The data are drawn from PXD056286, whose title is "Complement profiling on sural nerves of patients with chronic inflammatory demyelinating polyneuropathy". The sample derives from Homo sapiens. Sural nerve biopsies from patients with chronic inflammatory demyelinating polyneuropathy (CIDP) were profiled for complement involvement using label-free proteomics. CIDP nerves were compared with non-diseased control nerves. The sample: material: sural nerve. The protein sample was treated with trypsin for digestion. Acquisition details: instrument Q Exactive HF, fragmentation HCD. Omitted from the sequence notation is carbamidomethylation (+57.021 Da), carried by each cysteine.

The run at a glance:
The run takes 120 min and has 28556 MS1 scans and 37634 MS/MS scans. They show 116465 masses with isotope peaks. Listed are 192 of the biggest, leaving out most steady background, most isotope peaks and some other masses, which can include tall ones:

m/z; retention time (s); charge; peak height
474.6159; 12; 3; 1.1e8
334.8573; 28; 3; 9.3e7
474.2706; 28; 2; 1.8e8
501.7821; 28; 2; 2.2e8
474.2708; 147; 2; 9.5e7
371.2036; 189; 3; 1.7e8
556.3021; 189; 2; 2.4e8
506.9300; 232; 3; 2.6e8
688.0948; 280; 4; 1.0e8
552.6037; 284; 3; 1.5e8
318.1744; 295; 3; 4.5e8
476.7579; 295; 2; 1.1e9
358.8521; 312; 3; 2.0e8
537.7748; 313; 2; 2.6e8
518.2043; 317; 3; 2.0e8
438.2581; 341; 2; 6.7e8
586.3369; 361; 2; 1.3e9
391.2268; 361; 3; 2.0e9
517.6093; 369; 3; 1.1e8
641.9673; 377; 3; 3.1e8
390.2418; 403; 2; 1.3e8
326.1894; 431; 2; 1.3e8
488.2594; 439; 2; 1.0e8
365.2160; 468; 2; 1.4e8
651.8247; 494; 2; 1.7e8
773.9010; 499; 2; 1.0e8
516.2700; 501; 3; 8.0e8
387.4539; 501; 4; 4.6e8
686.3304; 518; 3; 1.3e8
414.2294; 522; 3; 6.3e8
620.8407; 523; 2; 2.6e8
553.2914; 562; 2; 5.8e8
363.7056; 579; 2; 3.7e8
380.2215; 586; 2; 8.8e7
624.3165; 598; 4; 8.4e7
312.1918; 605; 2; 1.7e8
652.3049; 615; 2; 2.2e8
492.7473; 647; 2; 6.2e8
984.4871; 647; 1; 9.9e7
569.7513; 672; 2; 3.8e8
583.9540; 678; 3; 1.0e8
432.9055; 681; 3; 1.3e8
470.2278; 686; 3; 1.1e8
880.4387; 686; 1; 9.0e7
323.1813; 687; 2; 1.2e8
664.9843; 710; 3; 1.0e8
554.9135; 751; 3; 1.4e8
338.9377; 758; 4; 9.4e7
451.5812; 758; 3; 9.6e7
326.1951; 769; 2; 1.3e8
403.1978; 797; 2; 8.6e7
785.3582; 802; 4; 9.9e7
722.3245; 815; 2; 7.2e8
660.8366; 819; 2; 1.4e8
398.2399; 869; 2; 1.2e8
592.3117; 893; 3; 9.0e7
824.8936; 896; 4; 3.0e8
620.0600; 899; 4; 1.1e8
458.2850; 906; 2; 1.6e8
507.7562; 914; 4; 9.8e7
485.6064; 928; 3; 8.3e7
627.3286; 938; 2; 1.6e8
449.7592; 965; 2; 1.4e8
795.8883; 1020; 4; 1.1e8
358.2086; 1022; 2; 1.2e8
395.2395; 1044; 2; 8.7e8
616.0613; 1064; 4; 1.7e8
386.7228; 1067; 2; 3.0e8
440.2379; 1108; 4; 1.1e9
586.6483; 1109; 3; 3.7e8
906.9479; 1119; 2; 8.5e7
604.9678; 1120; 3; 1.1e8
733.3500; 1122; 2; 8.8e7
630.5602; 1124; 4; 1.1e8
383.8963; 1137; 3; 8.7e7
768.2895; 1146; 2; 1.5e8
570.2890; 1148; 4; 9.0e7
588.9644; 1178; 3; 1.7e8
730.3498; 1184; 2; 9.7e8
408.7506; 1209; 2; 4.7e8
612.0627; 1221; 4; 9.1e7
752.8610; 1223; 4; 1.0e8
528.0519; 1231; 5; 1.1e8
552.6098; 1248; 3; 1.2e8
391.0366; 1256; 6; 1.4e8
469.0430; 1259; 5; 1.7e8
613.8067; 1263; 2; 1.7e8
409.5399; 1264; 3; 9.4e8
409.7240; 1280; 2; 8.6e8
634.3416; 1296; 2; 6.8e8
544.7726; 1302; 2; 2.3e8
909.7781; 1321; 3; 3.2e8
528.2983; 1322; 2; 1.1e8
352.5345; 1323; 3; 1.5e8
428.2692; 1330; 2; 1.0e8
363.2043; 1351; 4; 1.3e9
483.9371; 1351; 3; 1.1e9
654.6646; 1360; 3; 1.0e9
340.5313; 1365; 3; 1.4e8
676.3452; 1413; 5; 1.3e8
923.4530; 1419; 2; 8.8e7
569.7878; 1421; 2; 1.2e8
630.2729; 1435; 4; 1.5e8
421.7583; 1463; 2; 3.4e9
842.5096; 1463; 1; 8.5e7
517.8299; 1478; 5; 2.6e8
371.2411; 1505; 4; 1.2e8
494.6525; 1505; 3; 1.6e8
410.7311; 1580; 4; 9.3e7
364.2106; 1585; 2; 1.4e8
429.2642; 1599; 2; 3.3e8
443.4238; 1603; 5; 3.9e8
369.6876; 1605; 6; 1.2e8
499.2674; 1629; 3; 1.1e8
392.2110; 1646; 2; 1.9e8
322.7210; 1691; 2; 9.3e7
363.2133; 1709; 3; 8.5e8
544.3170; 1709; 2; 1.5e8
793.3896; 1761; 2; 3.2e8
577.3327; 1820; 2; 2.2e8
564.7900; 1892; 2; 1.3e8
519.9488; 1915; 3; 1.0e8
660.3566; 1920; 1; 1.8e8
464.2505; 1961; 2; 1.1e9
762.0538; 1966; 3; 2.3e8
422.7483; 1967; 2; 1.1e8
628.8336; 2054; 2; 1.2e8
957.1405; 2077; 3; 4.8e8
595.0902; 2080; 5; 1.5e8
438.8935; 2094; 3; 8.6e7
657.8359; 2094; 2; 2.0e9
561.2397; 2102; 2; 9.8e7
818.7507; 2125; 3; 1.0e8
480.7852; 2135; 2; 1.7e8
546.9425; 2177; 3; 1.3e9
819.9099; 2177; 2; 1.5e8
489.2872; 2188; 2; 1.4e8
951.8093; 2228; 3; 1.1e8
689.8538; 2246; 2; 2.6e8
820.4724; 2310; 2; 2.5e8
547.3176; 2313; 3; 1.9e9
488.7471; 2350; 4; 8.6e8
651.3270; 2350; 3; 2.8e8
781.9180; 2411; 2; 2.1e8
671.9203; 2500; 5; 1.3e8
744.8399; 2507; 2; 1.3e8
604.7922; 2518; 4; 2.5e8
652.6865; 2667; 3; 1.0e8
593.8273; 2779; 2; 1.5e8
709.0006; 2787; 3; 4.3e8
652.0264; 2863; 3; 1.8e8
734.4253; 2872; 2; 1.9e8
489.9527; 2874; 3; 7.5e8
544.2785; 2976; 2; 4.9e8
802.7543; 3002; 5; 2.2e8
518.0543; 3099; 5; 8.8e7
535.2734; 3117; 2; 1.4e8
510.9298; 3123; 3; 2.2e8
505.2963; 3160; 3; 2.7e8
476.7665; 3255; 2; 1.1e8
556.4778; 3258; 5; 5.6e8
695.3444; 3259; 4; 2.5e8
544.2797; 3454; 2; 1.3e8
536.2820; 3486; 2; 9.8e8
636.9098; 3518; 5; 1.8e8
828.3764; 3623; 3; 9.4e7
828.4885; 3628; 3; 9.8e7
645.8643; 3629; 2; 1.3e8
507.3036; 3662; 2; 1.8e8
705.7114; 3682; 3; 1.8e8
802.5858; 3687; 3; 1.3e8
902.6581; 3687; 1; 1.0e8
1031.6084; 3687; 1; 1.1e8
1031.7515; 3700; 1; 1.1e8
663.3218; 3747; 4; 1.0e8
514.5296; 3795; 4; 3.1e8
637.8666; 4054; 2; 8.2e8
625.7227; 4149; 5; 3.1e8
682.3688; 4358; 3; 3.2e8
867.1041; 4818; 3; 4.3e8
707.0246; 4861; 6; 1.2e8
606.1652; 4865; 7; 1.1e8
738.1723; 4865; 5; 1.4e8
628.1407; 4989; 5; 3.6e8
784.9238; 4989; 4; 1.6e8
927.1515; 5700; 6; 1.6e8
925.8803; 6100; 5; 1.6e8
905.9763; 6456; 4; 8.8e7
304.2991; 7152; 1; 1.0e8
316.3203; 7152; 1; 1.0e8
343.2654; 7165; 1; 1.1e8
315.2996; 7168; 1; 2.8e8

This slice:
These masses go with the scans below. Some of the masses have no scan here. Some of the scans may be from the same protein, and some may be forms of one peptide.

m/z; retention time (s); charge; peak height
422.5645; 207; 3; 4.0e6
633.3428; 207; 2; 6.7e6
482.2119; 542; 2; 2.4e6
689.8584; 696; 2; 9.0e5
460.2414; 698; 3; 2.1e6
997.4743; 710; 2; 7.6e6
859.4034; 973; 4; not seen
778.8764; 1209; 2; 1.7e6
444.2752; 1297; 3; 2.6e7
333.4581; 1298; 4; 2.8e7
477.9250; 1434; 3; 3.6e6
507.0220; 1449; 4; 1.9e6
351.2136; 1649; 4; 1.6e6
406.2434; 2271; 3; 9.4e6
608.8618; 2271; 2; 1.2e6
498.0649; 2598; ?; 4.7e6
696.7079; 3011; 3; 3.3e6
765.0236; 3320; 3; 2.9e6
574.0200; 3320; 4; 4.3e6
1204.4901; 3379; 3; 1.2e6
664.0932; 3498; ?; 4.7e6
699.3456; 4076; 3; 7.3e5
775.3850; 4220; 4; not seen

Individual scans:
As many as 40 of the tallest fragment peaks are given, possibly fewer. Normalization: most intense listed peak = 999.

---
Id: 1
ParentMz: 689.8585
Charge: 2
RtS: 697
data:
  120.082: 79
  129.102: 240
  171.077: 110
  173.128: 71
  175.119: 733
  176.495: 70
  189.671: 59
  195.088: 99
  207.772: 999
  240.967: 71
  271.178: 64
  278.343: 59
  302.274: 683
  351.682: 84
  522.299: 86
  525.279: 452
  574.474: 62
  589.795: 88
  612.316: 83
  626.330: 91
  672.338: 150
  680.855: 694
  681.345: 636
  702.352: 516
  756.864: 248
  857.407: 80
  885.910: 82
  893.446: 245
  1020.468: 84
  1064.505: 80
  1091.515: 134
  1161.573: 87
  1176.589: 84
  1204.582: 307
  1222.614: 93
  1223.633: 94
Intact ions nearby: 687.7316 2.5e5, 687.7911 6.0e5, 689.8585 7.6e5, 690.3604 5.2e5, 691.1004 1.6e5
Peptide candidates:
1. LSERENQYALR	99%
Ions assigned: 173.128 a(2) | 175.119 y(1) | 271.178 y(2)-NH3 | 522.299 y(4) | 525.279 y(8)²⁺ | 589.795 y(9)²⁺ | 680.855 prec-H2O²⁺ | 681.345 prec-NH3²⁺ | 857.407 b(7) | 893.446 y(7) | 1020.468 b(8) | 1091.515 b(9) | 1161.573 y(9)-NH3 | 1176.589 a(10) | 1204.582 b(10)

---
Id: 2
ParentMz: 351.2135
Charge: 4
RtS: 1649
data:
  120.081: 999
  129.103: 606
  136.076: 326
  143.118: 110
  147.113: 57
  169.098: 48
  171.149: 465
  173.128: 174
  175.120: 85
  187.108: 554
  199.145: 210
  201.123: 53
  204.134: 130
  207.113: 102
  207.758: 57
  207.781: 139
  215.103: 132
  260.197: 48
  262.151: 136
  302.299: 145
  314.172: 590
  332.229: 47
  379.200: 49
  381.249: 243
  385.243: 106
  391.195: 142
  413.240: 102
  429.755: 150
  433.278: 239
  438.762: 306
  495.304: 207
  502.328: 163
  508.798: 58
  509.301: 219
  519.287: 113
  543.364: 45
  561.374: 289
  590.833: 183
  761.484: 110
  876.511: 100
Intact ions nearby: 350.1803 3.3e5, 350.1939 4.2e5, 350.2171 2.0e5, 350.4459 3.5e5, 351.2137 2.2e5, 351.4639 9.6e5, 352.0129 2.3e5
Peptide candidates:
1. VVDVLDSIKTKGK	99%
Ions assigned: 129.103 y(1)-H2O | 147.113 y(1) | 171.149 a(2) | 173.128 internal-SI-CO | 187.108 y(2)-NH3 | 199.145 b(2) | 201.123 internal-SI | 204.134 y(2) | 215.103 internal-VD | 314.172 b(3) | 332.229 y(3) | 381.249 y(7)²⁺ | 385.243 a(4) | 413.240 b(4) | 429.755 y(8)-H2O²⁺ | 433.278 y(4) | 438.762 y(8)²⁺ | 495.304 y(9)²⁺ | 543.364 y(5)-H2O | 561.374 y(5) | 761.484 y(7) | 876.511 y(8)

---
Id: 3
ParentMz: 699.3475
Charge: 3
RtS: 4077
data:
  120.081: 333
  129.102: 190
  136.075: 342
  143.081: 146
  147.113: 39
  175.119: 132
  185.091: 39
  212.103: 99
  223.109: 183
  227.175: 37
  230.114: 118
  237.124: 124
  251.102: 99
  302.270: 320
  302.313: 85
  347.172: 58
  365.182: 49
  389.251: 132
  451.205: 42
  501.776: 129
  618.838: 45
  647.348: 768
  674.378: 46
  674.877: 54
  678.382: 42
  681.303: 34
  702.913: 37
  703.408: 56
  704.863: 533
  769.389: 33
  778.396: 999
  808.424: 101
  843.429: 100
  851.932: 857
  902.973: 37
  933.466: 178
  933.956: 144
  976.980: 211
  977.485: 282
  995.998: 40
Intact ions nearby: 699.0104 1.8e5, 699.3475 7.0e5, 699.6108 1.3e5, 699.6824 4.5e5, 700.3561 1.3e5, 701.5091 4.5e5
Peptide candidates:
1. AASYFFDGSGYAVVRDITR as its M+1 isotope	99%
Ions assigned: 120.081 Imm-F | 136.075 Imm-Y | 143.081 b(2) | 175.119 y(1) | 212.103 b(3)-H2O | 223.109 internal-SY-CO | 230.114 b(3) | 251.102 internal-SY | 389.251 y(3) | 618.838 y(11)²⁺ | 647.348 y(12)²⁺ | 704.863 y(13)²⁺ | 769.389 y(14)-H2O²⁺ | 778.396 y(14)²⁺ | 851.932 y(15)²⁺ | 933.466 y(16)²⁺ | 976.980 y(17)²⁺ | 977.485 y(17)²⁺+i

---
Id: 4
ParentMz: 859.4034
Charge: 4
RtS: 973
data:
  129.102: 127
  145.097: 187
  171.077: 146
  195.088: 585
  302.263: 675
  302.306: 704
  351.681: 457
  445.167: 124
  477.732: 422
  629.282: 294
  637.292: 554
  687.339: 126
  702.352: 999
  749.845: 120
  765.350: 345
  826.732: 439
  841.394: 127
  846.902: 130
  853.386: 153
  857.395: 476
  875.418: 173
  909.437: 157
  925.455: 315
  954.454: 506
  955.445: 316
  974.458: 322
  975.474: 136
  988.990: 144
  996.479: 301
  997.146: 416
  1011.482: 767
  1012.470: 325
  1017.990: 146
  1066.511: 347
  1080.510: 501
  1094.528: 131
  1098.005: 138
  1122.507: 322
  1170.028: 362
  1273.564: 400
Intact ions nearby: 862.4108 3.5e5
Peptide candidates: no confident match

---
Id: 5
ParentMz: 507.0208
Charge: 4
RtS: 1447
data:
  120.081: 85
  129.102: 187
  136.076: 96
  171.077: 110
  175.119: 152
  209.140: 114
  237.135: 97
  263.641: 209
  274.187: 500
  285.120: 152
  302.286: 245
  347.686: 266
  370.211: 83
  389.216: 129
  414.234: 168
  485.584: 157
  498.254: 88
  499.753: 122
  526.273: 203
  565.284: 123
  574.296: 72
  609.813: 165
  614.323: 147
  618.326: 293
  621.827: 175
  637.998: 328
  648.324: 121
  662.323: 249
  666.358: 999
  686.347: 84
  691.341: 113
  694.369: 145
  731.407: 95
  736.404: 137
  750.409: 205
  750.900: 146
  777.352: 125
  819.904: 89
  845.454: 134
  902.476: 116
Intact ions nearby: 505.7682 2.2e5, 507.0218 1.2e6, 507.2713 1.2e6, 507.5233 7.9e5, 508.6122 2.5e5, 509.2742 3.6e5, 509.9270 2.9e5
Peptide candidates:
1. LAERFLTAGRTDPAHDVR	90%
Ions assigned: 120.081 Imm-F | 175.119 y(1) | 263.641 y(4)²⁺ | 274.187 y(2) | 347.686 y(6)²⁺ | 389.216 y(3) | 526.273 y(4) | 614.323 y(16)³⁺ | 637.998 y(17)³⁺ | 648.324 y(12)²⁺ | 666.358 b(12)²⁺ | 694.369 y(6) | 750.409 b(14)²⁺

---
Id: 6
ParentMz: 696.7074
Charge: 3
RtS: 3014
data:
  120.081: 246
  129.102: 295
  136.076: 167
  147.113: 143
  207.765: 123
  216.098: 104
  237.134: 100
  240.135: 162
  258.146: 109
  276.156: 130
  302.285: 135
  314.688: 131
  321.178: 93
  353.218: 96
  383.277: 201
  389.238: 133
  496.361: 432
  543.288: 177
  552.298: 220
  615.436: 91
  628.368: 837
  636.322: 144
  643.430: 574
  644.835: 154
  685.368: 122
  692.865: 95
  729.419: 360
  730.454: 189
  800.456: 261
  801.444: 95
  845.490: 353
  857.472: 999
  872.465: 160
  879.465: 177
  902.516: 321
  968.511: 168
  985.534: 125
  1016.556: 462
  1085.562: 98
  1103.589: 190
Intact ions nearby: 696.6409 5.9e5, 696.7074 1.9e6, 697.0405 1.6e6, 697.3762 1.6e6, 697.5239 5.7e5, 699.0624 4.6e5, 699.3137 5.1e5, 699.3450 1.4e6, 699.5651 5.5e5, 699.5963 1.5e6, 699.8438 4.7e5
Peptide candidates:
1. RLLLFSDGNSQGATPAAIEK	99%
Ions assigned: 120.081 Imm-F | 129.102 y(1)-H2O | 147.113 y(1) | 216.098 internal-SQ | 240.135 internal-PAA | 258.146 y(2)-H2O | 276.156 y(2) | 314.688 y(6)²⁺ | 353.218 internal-PAAI | 383.277 b(3) | 389.238 y(3) | 496.361 b(4) | 543.288 b(10)-H2O²⁺ | 552.298 b(10)²⁺ | 615.436 a(5) | 628.368 y(6) | 636.322 b(12)-NH3²⁺ | 643.430 b(5) | 644.835 b(12)²⁺ | 729.419 y(7) | 730.454 b(6) | 800.456 y(8) | 845.490 b(7) | 857.472 y(9) | 902.516 b(8) | 968.511 y(10)-NH3 | 985.534 y(10) | 1016.556 b(9) | 1103.589 b(10)

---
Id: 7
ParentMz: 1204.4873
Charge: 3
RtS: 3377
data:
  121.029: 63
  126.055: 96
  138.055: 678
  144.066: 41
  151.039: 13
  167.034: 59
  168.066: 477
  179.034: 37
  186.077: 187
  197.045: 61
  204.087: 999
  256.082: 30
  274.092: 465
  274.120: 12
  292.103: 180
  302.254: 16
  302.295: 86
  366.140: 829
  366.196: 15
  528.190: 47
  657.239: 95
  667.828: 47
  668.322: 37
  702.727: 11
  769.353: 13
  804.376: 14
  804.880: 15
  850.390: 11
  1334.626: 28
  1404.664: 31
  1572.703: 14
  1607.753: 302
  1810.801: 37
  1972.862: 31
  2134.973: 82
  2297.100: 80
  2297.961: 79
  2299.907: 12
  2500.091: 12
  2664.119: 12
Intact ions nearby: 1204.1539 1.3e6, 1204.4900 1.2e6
Peptide candidates: none found

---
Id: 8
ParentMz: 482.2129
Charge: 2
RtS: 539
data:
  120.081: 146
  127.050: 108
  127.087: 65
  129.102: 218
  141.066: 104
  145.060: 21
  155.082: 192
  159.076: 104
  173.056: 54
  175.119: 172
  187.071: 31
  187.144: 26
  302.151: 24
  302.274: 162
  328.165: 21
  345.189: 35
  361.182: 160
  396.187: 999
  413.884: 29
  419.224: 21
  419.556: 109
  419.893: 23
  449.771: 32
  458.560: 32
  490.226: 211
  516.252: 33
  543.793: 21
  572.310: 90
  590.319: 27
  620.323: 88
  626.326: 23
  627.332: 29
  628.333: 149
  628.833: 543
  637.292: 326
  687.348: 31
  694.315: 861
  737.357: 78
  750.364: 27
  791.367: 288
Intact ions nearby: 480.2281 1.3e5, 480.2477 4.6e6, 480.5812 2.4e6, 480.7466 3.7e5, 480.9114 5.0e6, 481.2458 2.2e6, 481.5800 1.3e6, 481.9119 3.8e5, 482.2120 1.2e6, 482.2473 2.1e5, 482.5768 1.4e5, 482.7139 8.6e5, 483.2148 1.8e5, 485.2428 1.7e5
Peptide candidates:
1. GDPGFEGER	99%
Ions assigned: 120.081 Imm-F | 127.087 internal-PG-CO | 145.060 a(2) | 155.082 internal-PG | 159.076 internal-EG-CO | 173.056 b(2) | 175.119 y(1) | 187.071 internal-EG | 302.151 internal-PGF | 361.182 y(3) | 396.187 y(7)²⁺ | 490.226 y(4) | 637.292 y(5) | 694.315 y(6) | 791.367 y(7)

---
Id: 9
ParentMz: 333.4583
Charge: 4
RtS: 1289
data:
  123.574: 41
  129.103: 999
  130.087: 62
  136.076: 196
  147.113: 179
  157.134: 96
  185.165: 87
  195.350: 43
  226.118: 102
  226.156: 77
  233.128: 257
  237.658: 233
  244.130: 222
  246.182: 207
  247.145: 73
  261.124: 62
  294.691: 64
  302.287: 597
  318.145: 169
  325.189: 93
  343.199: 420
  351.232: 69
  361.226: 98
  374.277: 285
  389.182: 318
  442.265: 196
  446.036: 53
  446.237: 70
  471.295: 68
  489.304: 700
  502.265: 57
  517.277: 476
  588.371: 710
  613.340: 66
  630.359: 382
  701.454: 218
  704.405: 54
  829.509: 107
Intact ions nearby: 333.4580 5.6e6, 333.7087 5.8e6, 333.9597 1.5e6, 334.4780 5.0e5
Peptide candidates:
1. LKPYGALVDKVK	99%
Ions assigned: 129.103 y(1)-H2O | 130.087 y(1)-NH3 | 136.076 Imm-Y | 147.113 y(1) | 226.156 internal-KP | 233.128 internal-PY-CO | 244.130 internal-DK | 246.182 y(2) | 261.124 internal-PY | 294.691 y(5)²⁺ | 318.145 internal-PYG | 343.199 internal-VDK | 351.232 y(6)²⁺ | 374.277 y(3) | 389.182 internal-PYGA | 442.265 internal-VDKV | 446.237 internal-KPYG | 471.295 y(4)-H2O | 489.304 y(4) | 502.265 internal-PYGAL | 588.371 y(5) | 613.340 b(6)-NH3 | 630.359 b(6) | 701.454 y(6) | 829.509 y(8)

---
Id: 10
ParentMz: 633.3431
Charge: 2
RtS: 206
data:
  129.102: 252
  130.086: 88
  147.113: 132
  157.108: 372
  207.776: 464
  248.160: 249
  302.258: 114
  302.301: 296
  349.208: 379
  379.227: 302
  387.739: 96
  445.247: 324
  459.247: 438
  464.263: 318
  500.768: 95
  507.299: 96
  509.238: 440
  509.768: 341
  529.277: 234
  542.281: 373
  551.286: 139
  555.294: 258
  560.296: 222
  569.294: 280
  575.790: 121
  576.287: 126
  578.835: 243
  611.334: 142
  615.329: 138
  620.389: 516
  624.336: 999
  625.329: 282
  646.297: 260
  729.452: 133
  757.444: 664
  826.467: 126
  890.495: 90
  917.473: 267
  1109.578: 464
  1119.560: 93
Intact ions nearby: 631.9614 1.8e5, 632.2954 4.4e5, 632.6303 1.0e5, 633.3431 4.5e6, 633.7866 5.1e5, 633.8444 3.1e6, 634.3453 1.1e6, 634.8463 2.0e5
Peptide candidates:
1. RPPGVLHCTTK	99%
Ions assigned: 129.102 y(1)-H2O | 130.086 y(1)-NH3 | 147.113 y(1) | 248.160 y(2) | 349.208 y(3) | 379.227 b(7)²⁺ | 459.247 b(8)²⁺ | 500.768 b(9)-H2O²⁺ | 507.299 b(5) | 509.238 y(4) | 509.768 b(9)²⁺ | 551.286 b(10)-H2O²⁺ | 555.294 y(10)²⁺ | 560.296 b(10)²⁺ | 620.389 b(6) | 624.336 prec-H2O²⁺ | 646.297 y(5) | 729.452 a(7) | 757.444 b(7) | 917.473 b(8) | 1109.578 y(10) | 1119.560 b(10)

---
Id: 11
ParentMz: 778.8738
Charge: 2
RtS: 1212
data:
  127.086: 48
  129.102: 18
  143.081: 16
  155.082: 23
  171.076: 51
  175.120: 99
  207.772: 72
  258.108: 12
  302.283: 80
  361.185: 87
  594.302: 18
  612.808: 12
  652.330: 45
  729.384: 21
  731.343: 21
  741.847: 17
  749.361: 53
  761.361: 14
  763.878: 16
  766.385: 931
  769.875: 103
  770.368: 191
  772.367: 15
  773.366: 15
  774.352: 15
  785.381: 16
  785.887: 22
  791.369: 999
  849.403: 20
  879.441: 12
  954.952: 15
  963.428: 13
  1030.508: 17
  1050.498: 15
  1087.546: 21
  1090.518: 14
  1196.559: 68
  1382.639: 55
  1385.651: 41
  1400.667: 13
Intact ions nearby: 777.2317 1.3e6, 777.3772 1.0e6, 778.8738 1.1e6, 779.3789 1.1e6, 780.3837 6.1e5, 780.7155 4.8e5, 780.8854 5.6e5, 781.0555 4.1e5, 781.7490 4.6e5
Peptide candidates:
1. GPP(ox)GLRGDPGFEGER	40%
2. something else	60%
Ions assigned: 127.086 a(2) | 143.081 internal-P(ox)G-CO | 155.082 b(2) | 171.076 internal-P(ox)G | 175.120 y(1) | 361.185 y(3) | 741.847 y(14)-NH3²⁺ | 749.361 b(8)-NH3 | 766.385 b(8) | 769.875 prec-H2O²⁺ | 770.368 prec-NH3²⁺ | 773.366 y(7)-H2O | 774.352 y(7)-NH3 | 791.369 y(7) | 963.428 y(9) | 1050.498 b(11)-NH3 | 1196.559 b(12) | 1382.639 b(14) | 1385.651 y(13)-NH3

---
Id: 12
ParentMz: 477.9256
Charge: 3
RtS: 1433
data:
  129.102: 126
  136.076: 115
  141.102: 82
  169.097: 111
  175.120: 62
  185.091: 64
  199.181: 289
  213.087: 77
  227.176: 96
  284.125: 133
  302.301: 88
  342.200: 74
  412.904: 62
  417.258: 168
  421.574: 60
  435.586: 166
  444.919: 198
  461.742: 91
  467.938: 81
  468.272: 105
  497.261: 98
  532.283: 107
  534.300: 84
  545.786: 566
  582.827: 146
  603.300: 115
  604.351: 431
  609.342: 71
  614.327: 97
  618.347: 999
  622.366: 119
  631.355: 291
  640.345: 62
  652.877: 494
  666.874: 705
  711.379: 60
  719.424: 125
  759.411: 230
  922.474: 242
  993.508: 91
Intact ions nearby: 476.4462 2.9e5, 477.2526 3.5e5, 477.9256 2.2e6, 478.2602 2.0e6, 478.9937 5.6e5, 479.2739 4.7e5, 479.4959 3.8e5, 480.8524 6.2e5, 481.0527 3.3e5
Peptide candidates:
1. ILDPAYQVDKGGR	99%
Ions assigned: 136.076 Imm-Y | 175.120 y(1) | 199.181 a(2) | 227.176 b(2) | 284.125 internal-DPA | 342.200 b(3) | 417.258 y(4) | 461.742 y(8)²⁺ | 497.261 y(9)²⁺ | 532.283 y(5) | 545.786 y(10)²⁺ | 603.300 y(11)²⁺ | 614.327 y(6)-NH3 | 631.355 y(6) | 759.411 y(7) | 922.474 y(8) | 993.508 y(9)

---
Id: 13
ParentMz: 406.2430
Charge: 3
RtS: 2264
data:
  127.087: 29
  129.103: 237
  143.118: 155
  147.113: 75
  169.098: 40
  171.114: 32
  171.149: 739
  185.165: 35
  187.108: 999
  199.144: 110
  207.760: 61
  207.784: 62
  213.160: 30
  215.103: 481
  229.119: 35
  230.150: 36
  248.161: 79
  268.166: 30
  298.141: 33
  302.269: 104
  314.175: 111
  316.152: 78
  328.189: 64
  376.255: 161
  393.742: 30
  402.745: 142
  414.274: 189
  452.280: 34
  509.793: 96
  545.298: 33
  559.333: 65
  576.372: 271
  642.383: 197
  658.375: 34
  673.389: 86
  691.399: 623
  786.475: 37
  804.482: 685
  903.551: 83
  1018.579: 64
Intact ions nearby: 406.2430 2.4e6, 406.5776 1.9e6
Compared with scan 2, the neutral mass is about 185.12 Da lighter. The peaks in common include that scan's b(2), b(3) and y(1). Shifted by that mass, divided by the ion's charge: that scan's y(4) to 248.161 (y(2) here), y(5) to 376.255 (y(3) here), y(7) to 576.372 (y(5) here), y(8) to 691.399 (y(6) here), y(9)²⁺ to 402.745 (y(7)²⁺ here).
Peptide candidates:
1. VVDVLDSIKTK	99%
Ions assigned: 129.103 y(1)-H2O | 147.113 y(1) | 171.149 a(2) | 185.165 internal-VL-CO | 187.108 internal-VD-CO | 199.144 b(2) | 213.160 internal-VL | 215.103 internal-VD | 229.119 internal-LD | 230.150 y(2)-H2O | 248.161 y(2) | 298.141 internal-LDS-H2O | 314.175 b(3) | 316.152 internal-LDS | 328.189 internal-DVL | 376.255 y(3) | 393.742 y(7)-H2O²⁺ | 402.745 y(7)²⁺ | 452.280 y(8)²⁺ | 509.793 y(9)²⁺ | 559.333 y(10)²⁺ | 576.372 y(5) | 673.389 y(6)-H2O | 691.399 y(6) | 786.475 y(7)-H2O | 804.482 y(7) | 903.551 y(8) | 1018.579 y(9)

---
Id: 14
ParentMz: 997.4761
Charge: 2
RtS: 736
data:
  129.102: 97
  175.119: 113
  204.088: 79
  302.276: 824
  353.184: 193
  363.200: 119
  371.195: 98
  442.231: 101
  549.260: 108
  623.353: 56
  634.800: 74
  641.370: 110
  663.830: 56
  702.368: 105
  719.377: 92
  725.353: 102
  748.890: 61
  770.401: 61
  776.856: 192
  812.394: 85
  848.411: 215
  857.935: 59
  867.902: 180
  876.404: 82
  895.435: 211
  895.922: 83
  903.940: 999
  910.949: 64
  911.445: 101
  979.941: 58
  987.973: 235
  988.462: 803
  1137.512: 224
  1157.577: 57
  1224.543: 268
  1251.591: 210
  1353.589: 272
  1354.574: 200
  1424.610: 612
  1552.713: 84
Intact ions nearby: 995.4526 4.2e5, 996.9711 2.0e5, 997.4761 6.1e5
Peptide candidates:
1. ELQAKAESSSDEAVADTSR	90%
Ions assigned: 175.119 y(1) | 353.184 b(3)-H2O | 363.200 y(3) | 371.195 b(3) | 442.231 b(4) | 549.260 y(5) | 623.353 b(6)-H2O | 641.370 b(6) | 719.377 y(7) | 770.401 b(7) | 776.856 y(15)²⁺ | 848.411 y(8) | 867.902 y(17)-NH3²⁺ | 876.404 y(17)²⁺ | 988.462 prec-H2O²⁺ | 1137.512 y(11) | 1224.543 y(12) | 1353.589 y(13) | 1424.610 y(14) | 1552.713 y(15)

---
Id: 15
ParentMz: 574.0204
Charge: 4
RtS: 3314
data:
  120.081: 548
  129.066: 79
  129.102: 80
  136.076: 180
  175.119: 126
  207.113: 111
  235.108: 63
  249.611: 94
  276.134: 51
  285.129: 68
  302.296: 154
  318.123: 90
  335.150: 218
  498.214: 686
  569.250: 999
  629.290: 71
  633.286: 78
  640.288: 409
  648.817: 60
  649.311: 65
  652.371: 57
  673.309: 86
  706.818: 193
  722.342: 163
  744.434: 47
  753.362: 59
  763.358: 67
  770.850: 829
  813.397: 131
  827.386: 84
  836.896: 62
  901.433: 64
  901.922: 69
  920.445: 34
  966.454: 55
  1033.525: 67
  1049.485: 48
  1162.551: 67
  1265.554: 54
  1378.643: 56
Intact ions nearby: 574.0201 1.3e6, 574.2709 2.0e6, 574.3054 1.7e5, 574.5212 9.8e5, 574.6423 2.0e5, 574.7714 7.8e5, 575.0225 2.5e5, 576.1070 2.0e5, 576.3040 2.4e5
Peptide candidates:
1. GAFSEEYKRLDEDLAAYCR	99%
Ions assigned: 120.081 Imm-F | 129.066 b(2) | 136.076 Imm-Y | 175.119 y(1) | 207.113 internal-FS-CO | 235.108 internal-FS | 249.611 y(3)²⁺ | 276.134 b(3) | 285.129 y(4)²⁺ | 318.123 y(2)-NH3 | 335.150 y(2) | 498.214 y(3) | 569.250 y(4) | 640.288 y(5) | 648.817 b(11)²⁺ | 673.309 y(16)³⁺ | 722.342 y(17)³⁺ | 770.850 b(13)²⁺ | 827.386 b(14)²⁺ | 901.433 y(14)²⁺

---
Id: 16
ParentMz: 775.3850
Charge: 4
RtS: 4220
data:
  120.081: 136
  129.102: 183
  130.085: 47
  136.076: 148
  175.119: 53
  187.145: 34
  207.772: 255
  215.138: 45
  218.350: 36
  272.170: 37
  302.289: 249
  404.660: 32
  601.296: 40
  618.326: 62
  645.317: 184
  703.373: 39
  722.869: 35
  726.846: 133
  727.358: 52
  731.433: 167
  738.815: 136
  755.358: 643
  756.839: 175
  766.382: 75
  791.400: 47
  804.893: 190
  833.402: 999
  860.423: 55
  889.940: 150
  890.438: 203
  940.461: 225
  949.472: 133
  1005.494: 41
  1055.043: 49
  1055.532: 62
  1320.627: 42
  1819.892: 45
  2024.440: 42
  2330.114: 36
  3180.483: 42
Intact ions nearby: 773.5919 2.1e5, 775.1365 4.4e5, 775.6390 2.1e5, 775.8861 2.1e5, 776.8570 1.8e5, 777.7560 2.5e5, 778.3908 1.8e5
Peptide candidates:
1. KDFNLLEQ(deam)TETLGVGYGCPEDSLISRR	70%
2. KDFNLLEQTETLGVGYGCPEDSLISRR as its M+1 isotope	15%
3. something else	15%
Either deamidation, or the instrument picked a heavier isotope.
Ions assigned for the leading candidate: 120.081 Imm-F | 136.076 Imm-Y | 175.119 y(1) | 187.145 internal-TL-CO | 215.138 internal-TL | 601.296 b(5)-NH3 | 618.326 b(5) | 645.317 y(11)²⁺ | 726.846 y(12)²⁺ | 755.358 y(13)²⁺ | 804.893 y(14)²⁺ | 833.402 y(15)²⁺ | 889.940 y(16)²⁺ | 890.438 y(16)²⁺+i | 940.461 y(17)²⁺ | 1320.627 b(11)

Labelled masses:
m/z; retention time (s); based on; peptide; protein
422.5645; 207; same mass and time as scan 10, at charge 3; RPPGVLHCTTK; CNP
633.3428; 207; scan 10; RPPGVLHCTTK; CNP
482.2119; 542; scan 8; GDPGFEGER; COL6A1
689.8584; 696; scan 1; LSERENQYALR; LAMA4
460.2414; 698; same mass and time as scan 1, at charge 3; LSERENQYALR; LAMA4
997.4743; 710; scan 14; ELQAKAESSSDEAVADTSR; LAMA4
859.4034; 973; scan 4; not assigned; -
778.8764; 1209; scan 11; GPP(ox)GLRGDPGFEGER (only a guess); COL6A1, if the peptide is right
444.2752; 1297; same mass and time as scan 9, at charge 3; LKPYGALVDKVK; COL6A1
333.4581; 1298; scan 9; LKPYGALVDKVK; COL6A1
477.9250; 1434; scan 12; ILDPAYQVDKGGR; MYBPC1
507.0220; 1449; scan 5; LAERFLTAGRTDPAHDVR; COL6A1
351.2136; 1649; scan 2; VVDVLDSIKTKGK; CA2
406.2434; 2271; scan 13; VVDVLDSIKTK; CA2
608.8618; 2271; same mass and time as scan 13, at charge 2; VVDVLDSIKTK; CA2
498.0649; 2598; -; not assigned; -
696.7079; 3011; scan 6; RLLLFSDGNSQGATPAAIEK; COL6A1
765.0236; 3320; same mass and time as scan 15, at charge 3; GAFSEEYKRLDEDLAAYCR; CNP
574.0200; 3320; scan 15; GAFSEEYKRLDEDLAAYCR; CNP
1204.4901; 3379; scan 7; not assigned; -
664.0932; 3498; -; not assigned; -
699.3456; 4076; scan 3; AASYFFDGSGYAVVRDITR as its M+1 isotope; LAMA4
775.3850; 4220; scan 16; KDFNLLEQ(deam)TETLGVGYGCPEDSLISRR (uncertain); LAMA4

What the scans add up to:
- Scans 1, 3, 14 and 16: 4 peptides of Laminin subunit alpha-4 (LAMA4, Q16363). These scans cover residues 325-335, 678-696, 1047-1065 and 1210-1236 of its 1823 residues.
- Scans 2 and 13: 2 peptides of Carbonic anhydrase 2 (CA2, P00918). These scans cover residues 159-171 of its 260 residues.
- Scans 5, 6, 8 and 9: 4 peptides of Collagen alpha-1(VI) chain (COL6A1, P12109). These scans cover residues 52-63, 263-271, 855-872 and 938-957 of its 1028 residues. Scan 11 may belong here too.
- Scans 10 and 15: 2 peptides of 2',3'-cyclic-nucleotide 3'-phosphodiesterase (CNP, P09543). These scans cover residues 94-112 and 245-255 of its 421 residues.